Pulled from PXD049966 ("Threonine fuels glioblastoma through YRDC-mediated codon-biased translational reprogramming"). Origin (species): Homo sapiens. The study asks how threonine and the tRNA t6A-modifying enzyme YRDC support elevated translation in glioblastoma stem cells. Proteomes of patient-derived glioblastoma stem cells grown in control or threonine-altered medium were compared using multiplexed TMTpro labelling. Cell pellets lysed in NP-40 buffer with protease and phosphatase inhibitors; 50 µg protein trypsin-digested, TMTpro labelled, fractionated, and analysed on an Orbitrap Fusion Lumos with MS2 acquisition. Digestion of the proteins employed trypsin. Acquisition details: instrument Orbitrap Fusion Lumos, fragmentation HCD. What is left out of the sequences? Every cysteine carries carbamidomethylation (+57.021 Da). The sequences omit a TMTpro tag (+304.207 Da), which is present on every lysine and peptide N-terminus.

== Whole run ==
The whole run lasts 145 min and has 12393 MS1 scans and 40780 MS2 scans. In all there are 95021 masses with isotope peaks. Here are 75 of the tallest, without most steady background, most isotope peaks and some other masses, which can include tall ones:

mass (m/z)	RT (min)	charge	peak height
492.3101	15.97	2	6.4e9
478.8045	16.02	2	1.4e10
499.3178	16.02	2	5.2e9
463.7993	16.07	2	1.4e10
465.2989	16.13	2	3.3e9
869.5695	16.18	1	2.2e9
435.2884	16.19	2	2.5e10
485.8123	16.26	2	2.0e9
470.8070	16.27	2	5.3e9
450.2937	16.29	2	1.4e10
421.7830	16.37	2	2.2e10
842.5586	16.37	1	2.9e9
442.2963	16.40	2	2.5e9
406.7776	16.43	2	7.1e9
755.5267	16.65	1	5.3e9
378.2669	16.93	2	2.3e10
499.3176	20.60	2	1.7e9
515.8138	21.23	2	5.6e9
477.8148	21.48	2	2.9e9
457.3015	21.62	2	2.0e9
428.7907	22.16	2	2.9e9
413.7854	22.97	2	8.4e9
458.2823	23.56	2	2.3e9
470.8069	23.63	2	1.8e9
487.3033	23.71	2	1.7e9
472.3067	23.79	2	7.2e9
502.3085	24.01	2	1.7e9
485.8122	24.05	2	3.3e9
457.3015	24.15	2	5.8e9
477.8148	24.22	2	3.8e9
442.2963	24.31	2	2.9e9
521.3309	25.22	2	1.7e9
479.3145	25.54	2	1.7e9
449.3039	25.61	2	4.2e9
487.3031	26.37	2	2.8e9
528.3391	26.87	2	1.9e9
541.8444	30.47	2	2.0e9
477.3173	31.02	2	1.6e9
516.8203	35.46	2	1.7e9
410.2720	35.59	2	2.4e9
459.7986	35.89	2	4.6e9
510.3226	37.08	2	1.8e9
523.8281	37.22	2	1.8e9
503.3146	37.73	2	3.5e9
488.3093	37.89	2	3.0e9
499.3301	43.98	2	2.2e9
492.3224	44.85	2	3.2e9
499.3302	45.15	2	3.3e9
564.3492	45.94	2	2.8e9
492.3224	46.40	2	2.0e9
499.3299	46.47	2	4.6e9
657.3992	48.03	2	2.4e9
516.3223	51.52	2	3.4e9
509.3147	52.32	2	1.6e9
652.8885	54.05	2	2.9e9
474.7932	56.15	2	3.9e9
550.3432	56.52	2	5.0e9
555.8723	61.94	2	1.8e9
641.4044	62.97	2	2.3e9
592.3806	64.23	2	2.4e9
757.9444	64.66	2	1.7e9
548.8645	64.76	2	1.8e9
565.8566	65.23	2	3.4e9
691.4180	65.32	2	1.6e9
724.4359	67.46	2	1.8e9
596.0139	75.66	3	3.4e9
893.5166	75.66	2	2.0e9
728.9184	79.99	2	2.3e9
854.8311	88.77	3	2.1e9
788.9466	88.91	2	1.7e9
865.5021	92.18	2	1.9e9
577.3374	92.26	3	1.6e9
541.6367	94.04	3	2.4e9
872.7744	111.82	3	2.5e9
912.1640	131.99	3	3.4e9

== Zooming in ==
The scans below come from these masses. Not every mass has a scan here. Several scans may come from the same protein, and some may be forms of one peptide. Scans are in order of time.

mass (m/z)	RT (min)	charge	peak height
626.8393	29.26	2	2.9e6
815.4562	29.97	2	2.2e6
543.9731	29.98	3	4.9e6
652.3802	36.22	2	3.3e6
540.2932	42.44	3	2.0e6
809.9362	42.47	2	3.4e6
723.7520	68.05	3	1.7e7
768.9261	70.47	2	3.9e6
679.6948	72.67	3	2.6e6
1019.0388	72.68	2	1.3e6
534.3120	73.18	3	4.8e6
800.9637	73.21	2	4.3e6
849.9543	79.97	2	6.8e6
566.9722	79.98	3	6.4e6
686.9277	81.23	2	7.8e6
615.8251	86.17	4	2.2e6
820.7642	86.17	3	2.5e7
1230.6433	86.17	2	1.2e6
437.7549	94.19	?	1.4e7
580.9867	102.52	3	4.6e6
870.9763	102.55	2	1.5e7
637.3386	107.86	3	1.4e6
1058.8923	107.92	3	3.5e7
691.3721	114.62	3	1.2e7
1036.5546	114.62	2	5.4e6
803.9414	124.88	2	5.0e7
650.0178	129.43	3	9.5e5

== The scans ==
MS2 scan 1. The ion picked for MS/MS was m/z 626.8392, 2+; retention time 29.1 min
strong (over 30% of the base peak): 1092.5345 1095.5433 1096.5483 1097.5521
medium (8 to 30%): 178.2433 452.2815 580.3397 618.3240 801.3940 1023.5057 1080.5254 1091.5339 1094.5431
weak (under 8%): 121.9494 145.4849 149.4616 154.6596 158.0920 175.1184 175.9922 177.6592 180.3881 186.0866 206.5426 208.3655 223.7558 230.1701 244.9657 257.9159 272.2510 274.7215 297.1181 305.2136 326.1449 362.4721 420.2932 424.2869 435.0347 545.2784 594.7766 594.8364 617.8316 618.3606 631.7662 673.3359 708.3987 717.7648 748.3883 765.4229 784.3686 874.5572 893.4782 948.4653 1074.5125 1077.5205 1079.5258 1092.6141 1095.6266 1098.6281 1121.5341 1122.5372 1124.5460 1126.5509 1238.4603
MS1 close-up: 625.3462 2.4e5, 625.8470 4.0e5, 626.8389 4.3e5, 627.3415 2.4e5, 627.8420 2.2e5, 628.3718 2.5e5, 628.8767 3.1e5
Putative peptide: FQQGQQGR
Confidence in the match: 0.99
Other contenders: none in contention
Interpreted peaks:
175.1184	y1
545.2784	y5
673.3359	y6
801.3940	y7
452.2815	b1
580.3397	b2
708.3987	b3
765.4229	b4
893.4782	b5
158.0920	y1-NH3
784.3686	y7-NH3
748.3883	b4-NH3
424.2869	a1
617.8316	precursor-H2O^2
618.3240	precursor-NH3^2
305.2136	whole tag

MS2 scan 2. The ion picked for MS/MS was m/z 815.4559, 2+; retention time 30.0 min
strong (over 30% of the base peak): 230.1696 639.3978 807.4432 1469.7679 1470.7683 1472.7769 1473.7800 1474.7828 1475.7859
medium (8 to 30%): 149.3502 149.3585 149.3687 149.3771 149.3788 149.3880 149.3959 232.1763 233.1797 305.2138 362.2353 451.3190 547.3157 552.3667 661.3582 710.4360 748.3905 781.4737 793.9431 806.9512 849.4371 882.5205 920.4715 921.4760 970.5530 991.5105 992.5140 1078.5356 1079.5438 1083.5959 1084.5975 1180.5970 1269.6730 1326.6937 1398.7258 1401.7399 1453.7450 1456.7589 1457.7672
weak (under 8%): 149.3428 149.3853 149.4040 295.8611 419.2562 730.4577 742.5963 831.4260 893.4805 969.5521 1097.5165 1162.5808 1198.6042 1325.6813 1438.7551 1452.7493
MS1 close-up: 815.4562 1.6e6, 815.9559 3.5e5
Putative peptide: GGQNSTAASTK
Confidence in the match: 0.99
Other contenders: none in contention
Interpreted peaks:
451.3190	y1
552.3667	y2
639.3978	y3
710.4360	y4
781.4737	y5
882.5205	y6
969.5521	y7
1083.5959	y8
362.2353	b1
419.2562	b2
547.3157	b3
661.3582	b4
748.3905	b5
849.4371	b6
920.4715	b7
991.5105	b8
1078.5356	b9
831.4260	b6-H2O
305.2138	whole tag
992.5140	b8 13C
1084.5975	y8 13C

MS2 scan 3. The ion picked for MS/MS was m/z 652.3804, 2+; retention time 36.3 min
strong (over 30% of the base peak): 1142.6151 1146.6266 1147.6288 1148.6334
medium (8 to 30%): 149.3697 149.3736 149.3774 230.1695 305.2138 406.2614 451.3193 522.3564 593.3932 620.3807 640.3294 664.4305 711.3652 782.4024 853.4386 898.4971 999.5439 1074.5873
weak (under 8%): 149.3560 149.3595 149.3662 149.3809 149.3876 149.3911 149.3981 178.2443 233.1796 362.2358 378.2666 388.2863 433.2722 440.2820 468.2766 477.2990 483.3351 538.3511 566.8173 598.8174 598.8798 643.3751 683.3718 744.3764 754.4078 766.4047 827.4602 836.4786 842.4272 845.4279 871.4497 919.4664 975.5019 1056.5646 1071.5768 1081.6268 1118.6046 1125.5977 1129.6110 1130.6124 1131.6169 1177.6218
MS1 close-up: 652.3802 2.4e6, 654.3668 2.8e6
Putative peptide: TAM[Dioxidation]AAAK
Confidence in the match: 0.90
Other contenders: none in contention
Interpreted peaks:
451.3193	y1
522.3564	y2
593.3932	y3
664.4305	y4
827.4602	y5
898.4971	y6
406.2614	b1
477.2990	b2
640.3294	b3
711.3652	b4
782.4024	b5
853.4386	b6
378.2666	a1
683.3718	a4
754.4078	a5
643.3751	precursor-H2O^2
305.2138	whole tag

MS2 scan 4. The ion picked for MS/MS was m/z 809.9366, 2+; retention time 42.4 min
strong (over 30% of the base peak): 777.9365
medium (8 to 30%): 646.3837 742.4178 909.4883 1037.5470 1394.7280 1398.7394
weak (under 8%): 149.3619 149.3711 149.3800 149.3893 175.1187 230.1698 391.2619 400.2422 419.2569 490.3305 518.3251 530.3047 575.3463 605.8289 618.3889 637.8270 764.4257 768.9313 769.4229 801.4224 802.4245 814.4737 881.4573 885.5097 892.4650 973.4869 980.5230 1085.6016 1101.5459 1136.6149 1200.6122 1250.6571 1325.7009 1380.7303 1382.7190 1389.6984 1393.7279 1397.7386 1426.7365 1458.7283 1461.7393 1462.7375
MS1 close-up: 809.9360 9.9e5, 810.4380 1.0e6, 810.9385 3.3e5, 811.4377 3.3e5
Putative peptide: NVGAPAAGM[Oxidation]NAAVR
Confidence in the match: 0.99
Other contenders: none in contention
Interpreted peaks:
175.1187	y1
530.3047	y5
973.4869	y10
1101.5459	y12
1200.6122	y13
419.2569	b1
518.3251	b2
575.3463	b3
646.3837	b4
814.4737	b6
885.5097	b7
909.4883	y10-CH4SO
980.5230	y11-CH4SO
1037.5470	y12-CH4SO
1136.6149	y13-CH4SO
1426.7365	b13-H2O
391.2619	a1
490.3305	a2
618.3889	a4
777.9365	precursor-CH4SO^2
801.4224	precursor-NH3^2

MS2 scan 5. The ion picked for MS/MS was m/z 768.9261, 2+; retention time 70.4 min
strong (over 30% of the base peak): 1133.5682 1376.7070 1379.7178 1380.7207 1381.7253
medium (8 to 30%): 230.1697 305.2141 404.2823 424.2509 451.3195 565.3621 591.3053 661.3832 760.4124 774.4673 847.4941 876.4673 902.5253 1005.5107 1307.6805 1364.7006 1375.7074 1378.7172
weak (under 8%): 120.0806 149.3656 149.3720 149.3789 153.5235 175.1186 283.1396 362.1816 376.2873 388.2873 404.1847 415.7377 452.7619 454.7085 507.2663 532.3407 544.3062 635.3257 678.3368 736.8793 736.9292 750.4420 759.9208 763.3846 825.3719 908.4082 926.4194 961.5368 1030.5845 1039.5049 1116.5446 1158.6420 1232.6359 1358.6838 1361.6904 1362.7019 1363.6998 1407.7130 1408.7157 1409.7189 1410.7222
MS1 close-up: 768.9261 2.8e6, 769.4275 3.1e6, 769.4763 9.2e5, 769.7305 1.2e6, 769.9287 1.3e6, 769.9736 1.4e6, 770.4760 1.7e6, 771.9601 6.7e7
Putative peptide: VQELQQGAFGR
Confidence in the match: 0.99
Other contenders: none in contention
Interpreted peaks:
175.1186	y1
507.2663	y5
635.3257	y6
763.3846	y7
876.4673	y8
1005.5107	y9
1133.5682	y10
404.2823	b1
532.3407	b2
661.3832	b3
774.4673	b4
902.5253	b5
1030.5845	b6
1158.6420	b8
362.1816	y3-NH3
1116.5446	y10-NH3
376.2873	a1
759.9208	precursor-H2O^2
760.4124	precursor-NH3^2
120.0806	immonium F
305.2141	whole tag

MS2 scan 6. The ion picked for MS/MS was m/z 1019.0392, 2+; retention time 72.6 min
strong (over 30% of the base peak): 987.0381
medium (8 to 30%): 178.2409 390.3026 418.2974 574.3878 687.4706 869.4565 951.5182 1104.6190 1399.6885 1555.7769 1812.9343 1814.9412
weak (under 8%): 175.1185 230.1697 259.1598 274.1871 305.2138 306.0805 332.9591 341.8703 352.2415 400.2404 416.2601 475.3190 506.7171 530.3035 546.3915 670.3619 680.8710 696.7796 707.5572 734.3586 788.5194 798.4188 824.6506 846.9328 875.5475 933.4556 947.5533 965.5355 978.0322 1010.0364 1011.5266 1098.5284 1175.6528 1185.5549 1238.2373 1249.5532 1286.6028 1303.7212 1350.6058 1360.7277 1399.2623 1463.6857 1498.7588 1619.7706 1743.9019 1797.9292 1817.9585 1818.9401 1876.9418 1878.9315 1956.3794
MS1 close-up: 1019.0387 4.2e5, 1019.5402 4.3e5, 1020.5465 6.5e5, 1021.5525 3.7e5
Putative peptide: IGVLTSGGDAQGM[Oxidation]NAAVR
Confidence in the match: 0.99
Other contenders: none in contention
Interpreted peaks:
175.1185	y1
274.1871	y2
416.2601	y4
530.3035	y5
734.3586	y7
933.4556	y9
1249.5532	y13
1350.6058	y14
1463.6857	y15
1619.7706	y17
418.2974	b1
475.3190	b2
574.3878	b3
687.4706	b4
788.5194	b5
875.5475	b6
1104.6190	b9
1175.6528	b10
1303.7212	b11
1360.7277	b12
670.3619	y7-CH4SO
798.4188	y8-CH4SO
869.4565	y9-CH4SO
1098.5284	y12-CH4SO
1185.5549	y13-CH4SO
1286.6028	y14-CH4SO
1399.6885	y15-CH4SO
1498.7588	y16-CH4SO
1555.7769	y17-CH4SO
390.3026	a1
546.3915	a3
987.0381	precursor-CH4SO^2
1010.0364	precursor-H2O^2
305.2138	whole tag

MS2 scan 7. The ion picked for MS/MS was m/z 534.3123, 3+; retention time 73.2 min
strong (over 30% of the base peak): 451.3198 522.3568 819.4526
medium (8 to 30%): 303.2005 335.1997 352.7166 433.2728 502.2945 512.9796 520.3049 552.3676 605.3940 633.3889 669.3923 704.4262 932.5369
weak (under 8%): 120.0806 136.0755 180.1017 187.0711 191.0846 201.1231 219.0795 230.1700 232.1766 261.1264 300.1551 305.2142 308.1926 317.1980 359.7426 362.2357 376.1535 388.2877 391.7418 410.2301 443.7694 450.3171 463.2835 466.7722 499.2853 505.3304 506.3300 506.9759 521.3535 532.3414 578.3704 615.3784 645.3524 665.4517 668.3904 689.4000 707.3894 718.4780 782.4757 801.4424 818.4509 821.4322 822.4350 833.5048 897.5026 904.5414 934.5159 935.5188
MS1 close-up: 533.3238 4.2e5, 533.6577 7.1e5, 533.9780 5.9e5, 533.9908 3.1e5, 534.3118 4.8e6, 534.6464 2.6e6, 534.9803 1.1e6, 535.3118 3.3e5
Putative peptide: GASLADIM[Oxidation]AK
Confidence in the match: 0.99
Other contenders: none in contention
Interpreted peaks:
451.3198	y1
522.3568	y2
669.3923	y3
335.1997	y3^2
782.4757	y4
391.7418	y4^2
897.5026	y5
362.2357	b1
433.2728	b2
520.3049	b3
633.3889	b4
704.4262	b5
819.4526	b6
932.5369	b7
505.3304	y2-NH3
303.2005	y3-CH4SO^2
718.4780	y4-CH4SO
359.7426	y4-CH4SO^2
833.5048	y5-CH4SO
502.2945	b3-H2O
615.3784	b4-H2O
801.4424	b6-H2O
605.3940	a4
904.5414	a7
512.9796	precursor-CH4SO^3
187.0711	internal AD
191.0846	internal M[Oxidation]A-CO
201.1231	internal SL
219.0795	internal M[Oxidation]A
261.1264	internal IM[Oxidation]
300.1551	internal LAD
376.1535	internal DIM[Oxidation]
305.2142	whole tag

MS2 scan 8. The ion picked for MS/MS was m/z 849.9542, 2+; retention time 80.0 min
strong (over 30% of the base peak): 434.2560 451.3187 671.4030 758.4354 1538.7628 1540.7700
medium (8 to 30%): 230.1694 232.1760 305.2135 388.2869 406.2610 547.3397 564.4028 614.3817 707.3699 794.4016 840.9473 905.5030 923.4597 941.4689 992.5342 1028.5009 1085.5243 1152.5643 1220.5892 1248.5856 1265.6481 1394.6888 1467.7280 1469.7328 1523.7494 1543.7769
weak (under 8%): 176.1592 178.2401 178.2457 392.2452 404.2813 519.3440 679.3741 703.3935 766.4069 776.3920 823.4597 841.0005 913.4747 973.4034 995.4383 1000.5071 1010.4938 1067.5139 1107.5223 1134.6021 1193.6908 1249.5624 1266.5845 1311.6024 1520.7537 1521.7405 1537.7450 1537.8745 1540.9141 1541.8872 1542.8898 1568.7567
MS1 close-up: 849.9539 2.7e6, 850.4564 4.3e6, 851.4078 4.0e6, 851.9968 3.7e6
Putative peptide: ELCSFSGYK
Confidence in the match: 0.99
Other contenders: none in contention
Interpreted peaks:
451.3187	y1
614.3817	y2
671.4030	y3
758.4354	y4
905.5030	y5
992.5342	y6
1152.5643	y7
1265.6481	y8
434.2560	b1
547.3397	b2
707.3699	b3
794.4016	b4
941.4689	b5
1028.5009	b6
1085.5243	b7
1248.5856	b8
776.3920	b4-H2O
923.4597	b5-H2O
1010.4938	b6-H2O
1067.5139	b7-H2O
406.2610	a1
519.3440	a2
679.3741	a3
766.4069	a4
913.4747	a5
1000.5071	a6
1220.5892	a8
840.9473	precursor-H2O^2
305.2135	whole tag

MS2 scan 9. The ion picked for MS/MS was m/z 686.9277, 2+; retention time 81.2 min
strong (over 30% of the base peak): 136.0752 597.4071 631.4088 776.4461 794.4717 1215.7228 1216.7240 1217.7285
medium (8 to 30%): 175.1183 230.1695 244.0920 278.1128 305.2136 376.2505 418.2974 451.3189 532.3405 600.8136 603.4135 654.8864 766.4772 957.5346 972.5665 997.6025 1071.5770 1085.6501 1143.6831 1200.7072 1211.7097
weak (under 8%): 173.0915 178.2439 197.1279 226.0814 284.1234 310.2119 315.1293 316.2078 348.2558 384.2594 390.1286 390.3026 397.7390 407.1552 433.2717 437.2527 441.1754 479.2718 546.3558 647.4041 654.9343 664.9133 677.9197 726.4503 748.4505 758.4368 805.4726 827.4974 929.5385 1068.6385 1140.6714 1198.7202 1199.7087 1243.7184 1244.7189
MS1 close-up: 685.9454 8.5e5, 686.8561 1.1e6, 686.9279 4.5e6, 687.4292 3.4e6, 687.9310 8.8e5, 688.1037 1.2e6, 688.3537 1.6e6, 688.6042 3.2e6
Putative peptide: AGLTEPVLIR
Confidence in the match: 0.99
Other contenders: none in contention
Interpreted peaks:
175.1183	y1
597.4071	y5
726.4503	y6
827.4974	y7
997.6025	y9
376.2505	b1
433.2717	b2
546.3558	b3
647.4041	b4
776.4461	b5
972.5665	b7
1085.6501	b8
384.2594	y3-NH3
758.4368	b5-H2O
348.2558	a1
748.4505	a5
677.9197	precursor-H2O^2
310.2119	internal PVL
305.2136	whole tag

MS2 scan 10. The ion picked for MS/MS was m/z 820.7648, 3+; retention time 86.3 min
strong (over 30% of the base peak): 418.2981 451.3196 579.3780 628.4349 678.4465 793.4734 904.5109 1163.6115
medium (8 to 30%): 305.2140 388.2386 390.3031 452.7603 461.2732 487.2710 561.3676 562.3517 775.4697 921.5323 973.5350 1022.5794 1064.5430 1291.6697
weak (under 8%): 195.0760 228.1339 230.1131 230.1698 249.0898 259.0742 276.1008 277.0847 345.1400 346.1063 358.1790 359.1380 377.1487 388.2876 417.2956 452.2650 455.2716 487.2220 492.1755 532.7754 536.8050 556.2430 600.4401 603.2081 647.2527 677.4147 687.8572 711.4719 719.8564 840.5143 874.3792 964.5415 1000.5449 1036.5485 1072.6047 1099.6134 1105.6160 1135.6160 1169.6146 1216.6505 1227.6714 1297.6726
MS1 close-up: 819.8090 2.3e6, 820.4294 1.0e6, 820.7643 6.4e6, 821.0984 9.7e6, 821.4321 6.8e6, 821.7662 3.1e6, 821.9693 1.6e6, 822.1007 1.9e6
Putative peptide: LPLM[Oxidation]ECVQM[Oxidation]TQDVQK
Confidence in the match: 0.99
Other contenders: none in contention
Interpreted peaks:
451.3196	y1
579.3780	y2
678.4465	y3
793.4734	y4
921.5323	y5
461.2732	y5^2
1022.5794	y6
1169.6146	y7
1297.6726	y8
418.2981	b1
628.4349	b3
775.4697	b4
904.5109	b5
1064.5430	b6
1163.6115	b7
1291.6697	b8
561.3676	y2-H2O
562.3517	y2-NH3
388.2386	y4-H2O^2
452.2650	y5-H2O^2
452.7603	y5-NH3^2
1105.6160	y7-CH4SO
711.4719	b4-CH4SO
840.5143	b5-CH4SO
1000.5449	b6-CH4SO
1099.6134	b7-CH4SO
1227.6714	b8-CH4SO
390.3031	a1
600.4401	a3
1036.5485	a6
1135.6160	a7
228.1339	internal VQ
230.1131	internal TQ
249.0898	internal M[Oxidation]T
259.0742	internal M[Oxidation]E-H2O
276.1008	internal QM[Oxidation]
277.0847	internal M[Oxidation]E
345.1400	internal TQD
358.1790	internal PLM[Oxidation]
359.1380	internal QM[Oxidation]T-H2O
377.1487	internal QM[Oxidation]T
487.2220	internal PLM[Oxidation]E
492.1755	internal M[Oxidation]TQD
647.2527	internal PLM[Oxidation]EC
305.2140	whole tag

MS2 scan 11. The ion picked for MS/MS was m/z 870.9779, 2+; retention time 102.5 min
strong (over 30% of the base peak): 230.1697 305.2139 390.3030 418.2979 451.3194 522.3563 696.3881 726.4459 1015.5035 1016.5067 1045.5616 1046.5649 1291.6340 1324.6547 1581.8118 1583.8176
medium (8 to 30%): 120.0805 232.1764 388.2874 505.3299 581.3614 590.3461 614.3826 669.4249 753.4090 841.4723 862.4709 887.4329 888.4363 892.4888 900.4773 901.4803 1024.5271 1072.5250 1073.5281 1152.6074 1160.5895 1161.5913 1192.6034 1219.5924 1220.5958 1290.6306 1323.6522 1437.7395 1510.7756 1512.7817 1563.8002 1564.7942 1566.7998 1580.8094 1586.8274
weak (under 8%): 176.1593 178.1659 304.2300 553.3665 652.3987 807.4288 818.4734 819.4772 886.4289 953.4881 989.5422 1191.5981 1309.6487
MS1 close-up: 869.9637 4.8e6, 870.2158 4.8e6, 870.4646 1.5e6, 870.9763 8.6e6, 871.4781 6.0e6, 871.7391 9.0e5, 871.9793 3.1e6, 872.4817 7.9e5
Putative peptide: IYDGFDGFAK
Confidence in the match: 0.99
Other contenders: none in contention
Interpreted peaks:
451.3194	y1
522.3563	y2
669.4249	y3
726.4459	y4
841.4723	y5
1045.5616	y7
1160.5895	y8
1323.6522	y9
418.2979	b1
581.3614	b2
696.3881	b3
753.4090	b4
900.4773	b5
1015.5035	b6
1072.5250	b7
1219.5924	b8
1290.6306	b9
505.3299	y2-NH3
652.3987	y3-NH3
390.3030	a1
553.3665	a2
1191.5981	a8
120.0805	immonium F
305.2139	whole tag
901.4803	b5 13C
1016.5067	b6 13C

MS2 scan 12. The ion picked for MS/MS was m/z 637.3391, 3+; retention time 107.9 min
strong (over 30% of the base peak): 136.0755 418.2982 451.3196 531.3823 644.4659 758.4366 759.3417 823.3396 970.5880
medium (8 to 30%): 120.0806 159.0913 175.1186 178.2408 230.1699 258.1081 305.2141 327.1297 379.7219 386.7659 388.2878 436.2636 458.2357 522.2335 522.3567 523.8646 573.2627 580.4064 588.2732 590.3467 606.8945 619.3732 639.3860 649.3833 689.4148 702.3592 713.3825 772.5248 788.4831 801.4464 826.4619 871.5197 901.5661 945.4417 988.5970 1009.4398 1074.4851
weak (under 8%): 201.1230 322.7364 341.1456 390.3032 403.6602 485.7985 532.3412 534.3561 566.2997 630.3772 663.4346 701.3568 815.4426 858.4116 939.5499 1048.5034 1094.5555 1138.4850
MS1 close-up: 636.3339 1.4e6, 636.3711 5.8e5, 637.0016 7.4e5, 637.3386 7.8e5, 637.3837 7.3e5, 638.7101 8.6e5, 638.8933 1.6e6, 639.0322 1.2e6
Putative peptide: LLIQESVWDEAM[Oxidation]R
Confidence in the match: 0.99
Other contenders: none in contention
Interpreted peaks:
175.1186	y1
522.2335	y4
823.3396	y6
1009.4398	y8
1138.4850	y9
418.2982	b1
531.3823	b2
644.4659	b3
772.5248	b4
901.5661	b5
988.5970	b6
458.2357	y4-CH4SO
573.2627	y5-CH4SO
759.3417	y6-CH4SO
403.6602	y6-NH3^2
858.4116	y7-CH4SO
945.4417	y8-CH4SO
1074.4851	y9-CH4SO
970.5880	b6-H2O
390.3032	a1
159.0913	immonium W
305.2141	whole tag

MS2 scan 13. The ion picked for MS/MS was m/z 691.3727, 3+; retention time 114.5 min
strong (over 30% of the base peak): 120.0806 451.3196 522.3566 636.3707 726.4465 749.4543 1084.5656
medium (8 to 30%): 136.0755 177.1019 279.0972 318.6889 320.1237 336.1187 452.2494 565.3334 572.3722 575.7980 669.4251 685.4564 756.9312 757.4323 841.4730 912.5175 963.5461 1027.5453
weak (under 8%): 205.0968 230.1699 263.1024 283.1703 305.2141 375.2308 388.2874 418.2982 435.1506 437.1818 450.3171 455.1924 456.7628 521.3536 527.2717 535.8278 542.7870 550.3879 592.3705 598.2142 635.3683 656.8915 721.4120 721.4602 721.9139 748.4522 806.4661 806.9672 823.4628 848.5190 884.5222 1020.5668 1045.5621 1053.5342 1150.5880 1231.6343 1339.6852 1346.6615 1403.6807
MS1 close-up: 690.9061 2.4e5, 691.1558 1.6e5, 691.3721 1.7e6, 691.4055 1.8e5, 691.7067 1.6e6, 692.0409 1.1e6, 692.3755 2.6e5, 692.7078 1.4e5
Compared with scan 11, this peptide measures about 331.16 Da heavier. Shared peaks include that scan's y1, y2, y3, y4, y5 and y7. Shifted by that mass: that scan's b1 to 749.4543 (b4 here), b2 to 912.5175 (b5 here), b3 to 1027.5453 (b6 here), b4 to 1084.5656 (b7 here), b5 to 1231.6343 (b8 here).
Putative peptide: M[Oxidation]LAIYDGFDGFAK
Confidence in the match: 0.99
Other contenders: none in contention
Interpreted peaks:
451.3196	y1
522.3566	y2
669.4251	y3
726.4465	y4
841.4730	y5
1045.5621	y7
452.2494	b1
565.3334	b2
636.3707	b3
749.4543	b4
912.5175	b5
1027.5453	b6
1084.5656	b7
1231.6343	b8
1346.6615	b9
1403.6807	b10
823.4628	y5-H2O
572.3722	b3-CH4SO
685.4564	b4-CH4SO
848.5190	b5-CH4SO
963.5461	b6-CH4SO
1020.5668	b7-CH4SO
1339.6852	b10-CH4SO
721.4602	a4
884.5222	a5
177.1019	internal GF-CO
205.0968	internal GF
263.1024	internal FD
279.0972	internal YD
320.1237	internal DGF
336.1187	internal YDG
435.1506	internal DGFD
120.0806	immonium F
136.0755	immonium Y
305.2141	whole tag

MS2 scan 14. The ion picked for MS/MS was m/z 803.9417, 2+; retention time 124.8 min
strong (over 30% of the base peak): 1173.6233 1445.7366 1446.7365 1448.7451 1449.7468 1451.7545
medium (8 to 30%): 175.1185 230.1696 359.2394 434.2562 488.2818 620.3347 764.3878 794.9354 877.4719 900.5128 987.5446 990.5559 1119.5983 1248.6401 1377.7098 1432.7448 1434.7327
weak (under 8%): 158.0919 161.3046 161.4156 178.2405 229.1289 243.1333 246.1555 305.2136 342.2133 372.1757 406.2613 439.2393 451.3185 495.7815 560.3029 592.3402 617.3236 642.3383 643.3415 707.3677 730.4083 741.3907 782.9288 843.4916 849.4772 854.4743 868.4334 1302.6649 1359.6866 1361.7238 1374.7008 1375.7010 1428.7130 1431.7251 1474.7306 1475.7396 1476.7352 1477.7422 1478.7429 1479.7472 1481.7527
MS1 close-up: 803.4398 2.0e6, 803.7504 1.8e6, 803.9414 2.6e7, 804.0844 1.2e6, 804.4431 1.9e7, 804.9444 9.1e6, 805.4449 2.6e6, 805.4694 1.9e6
Putative peptide: EWSGLLEELAR
Confidence in the match: 0.99
Other contenders: none in contention
Interpreted peaks:
175.1185	y1
246.1555	y2
359.2394	y3
488.2818	y4
617.3236	y5
730.4083	y6
843.4916	y7
900.5128	y8
987.5446	y9
1173.6233	y10
434.2562	b1
620.3347	b2
707.3677	b3
764.3878	b4
877.4719	b5
990.5559	b6
1119.5983	b7
1248.6401	b8
1361.7238	b9
158.0919	y1-NH3
229.1289	y2-NH3
342.2133	y3-NH3
406.2613	a1
592.3402	a2
849.4772	a5
794.9354	precursor-H2O^2
243.1333	internal LE
372.1757	internal LEE
305.2136	whole tag

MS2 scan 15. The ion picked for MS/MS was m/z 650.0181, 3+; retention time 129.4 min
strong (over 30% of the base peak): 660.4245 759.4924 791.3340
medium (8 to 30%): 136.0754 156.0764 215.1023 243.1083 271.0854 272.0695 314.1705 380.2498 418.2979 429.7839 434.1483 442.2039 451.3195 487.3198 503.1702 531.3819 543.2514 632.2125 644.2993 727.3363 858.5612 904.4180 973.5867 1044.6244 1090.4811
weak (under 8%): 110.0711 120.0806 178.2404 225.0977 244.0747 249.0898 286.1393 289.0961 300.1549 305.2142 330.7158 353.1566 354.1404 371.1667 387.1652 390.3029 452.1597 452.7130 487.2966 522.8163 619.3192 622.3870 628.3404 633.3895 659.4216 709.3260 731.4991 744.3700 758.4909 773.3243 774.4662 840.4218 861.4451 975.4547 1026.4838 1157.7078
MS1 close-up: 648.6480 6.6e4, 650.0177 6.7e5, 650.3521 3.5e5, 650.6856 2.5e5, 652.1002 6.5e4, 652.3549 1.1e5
Putative peptide: IIEVVDAIM[Oxidation]TTAQSH
Confidence in the match: 0.99
Other contenders: none in contention
Interpreted peaks:
156.0764	y1
243.1083	y2
371.1667	y3
442.2039	y4
543.2514	y5
644.2993	y6
791.3340	y7
904.4180	y8
452.7130	y8^2
975.4547	y9
1090.4811	y10
418.2979	b1
531.3819	b2
660.4245	b3
759.4924	b4
858.5612	b5
973.5867	b6
1044.6244	b7
1157.7078	b8
225.0977	y2-H2O
353.1566	y3-H2O
354.1404	y3-NH3
727.3363	y7-CH4SO
773.3243	y7-H2O
387.1652	y7-H2O^2
840.4218	y8-CH4SO
1026.4838	y10-CH4SO
390.3029	a1
731.4991	a4
215.1023	internal VD
249.0898	internal M[Oxidation]T
286.1393	internal VDA
300.1549	internal DAI
314.1705	internal VVD
110.0711	immonium H
305.2142	whole tag

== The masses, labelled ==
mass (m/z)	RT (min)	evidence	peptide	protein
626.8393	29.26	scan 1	FQQGQQGR	DDX54
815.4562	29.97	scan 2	GGQNSTAASTK	SYNRG
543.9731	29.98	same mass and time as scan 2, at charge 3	GGQNSTAASTK	SYNRG
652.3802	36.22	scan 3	TAM[Dioxidation]AAAK	RPL24
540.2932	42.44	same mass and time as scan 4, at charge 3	NVGAPAAGM[Oxidation]NAAVR	PFKP (or a close relative)
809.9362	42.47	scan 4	NVGAPAAGM[Oxidation]NAAVR	PFKP (or a close relative)
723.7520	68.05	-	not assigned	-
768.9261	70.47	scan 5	VQELQQGAFGR	DDX54
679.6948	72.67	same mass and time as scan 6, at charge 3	IGVLTSGGDAQGM[Oxidation]NAAVR	PFKP (or a close relative)
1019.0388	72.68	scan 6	IGVLTSGGDAQGM[Oxidation]NAAVR	PFKP (or a close relative)
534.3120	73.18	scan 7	GASLADIM[Oxidation]AK	RPL24
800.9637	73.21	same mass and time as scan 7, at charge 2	GASLADIM[Oxidation]AK	RPL24
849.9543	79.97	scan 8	ELCSFSGYK	RPL24
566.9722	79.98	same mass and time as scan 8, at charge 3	ELCSFSGYK	RPL24
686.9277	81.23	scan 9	AGLTEPVLIR	DDX54
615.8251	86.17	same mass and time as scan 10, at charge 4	LPLM[Oxidation]ECVQM[Oxidation]TQDVQK	PFKP
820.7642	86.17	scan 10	LPLM[Oxidation]ECVQM[Oxidation]TQDVQK	PFKP
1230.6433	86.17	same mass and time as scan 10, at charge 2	LPLM[Oxidation]ECVQM[Oxidation]TQDVQK	PFKP
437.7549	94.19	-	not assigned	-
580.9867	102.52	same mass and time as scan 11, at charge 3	IYDGFDGFAK	PFKP
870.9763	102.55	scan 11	IYDGFDGFAK	PFKP
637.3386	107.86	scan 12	LLIQESVWDEAM[Oxidation]R	ALDH16A1
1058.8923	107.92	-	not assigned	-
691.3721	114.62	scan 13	M[Oxidation]LAIYDGFDGFAK	PFKP
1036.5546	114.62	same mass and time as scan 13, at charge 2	M[Oxidation]LAIYDGFDGFAK	PFKP
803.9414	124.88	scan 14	EWSGLLEELAR	PFKP
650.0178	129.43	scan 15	IIEVVDAIM[Oxidation]TTAQSH	PFKP

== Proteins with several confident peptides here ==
- Scans 1, 5 and 9: 3 peptides of ATP-dependent RNA helicase DDX54 (DDX54, Q8TDD1). These scans cover residues 291-300, 604-611 and 858-868 of its 881 residues.
- Scans 3, 7 and 8: 3 peptides of Large ribosomal subunit protein eL24 (RPL24, P83731). These scans cover residues 4-12, 84-93 and 125-131 of its 157 residues.
- Scans 4, 6, 10, 11, 13, 14 and 15: 7 peptides of ATP-dependent 6-phosphofructokinase, platelet type (PFKP, Q01813). These scans cover residues 27-44, 140-150, 194-208, 355-369, 417-430 and 443-455 of its 784 residues. 2 of the peptides could also come from a close relative.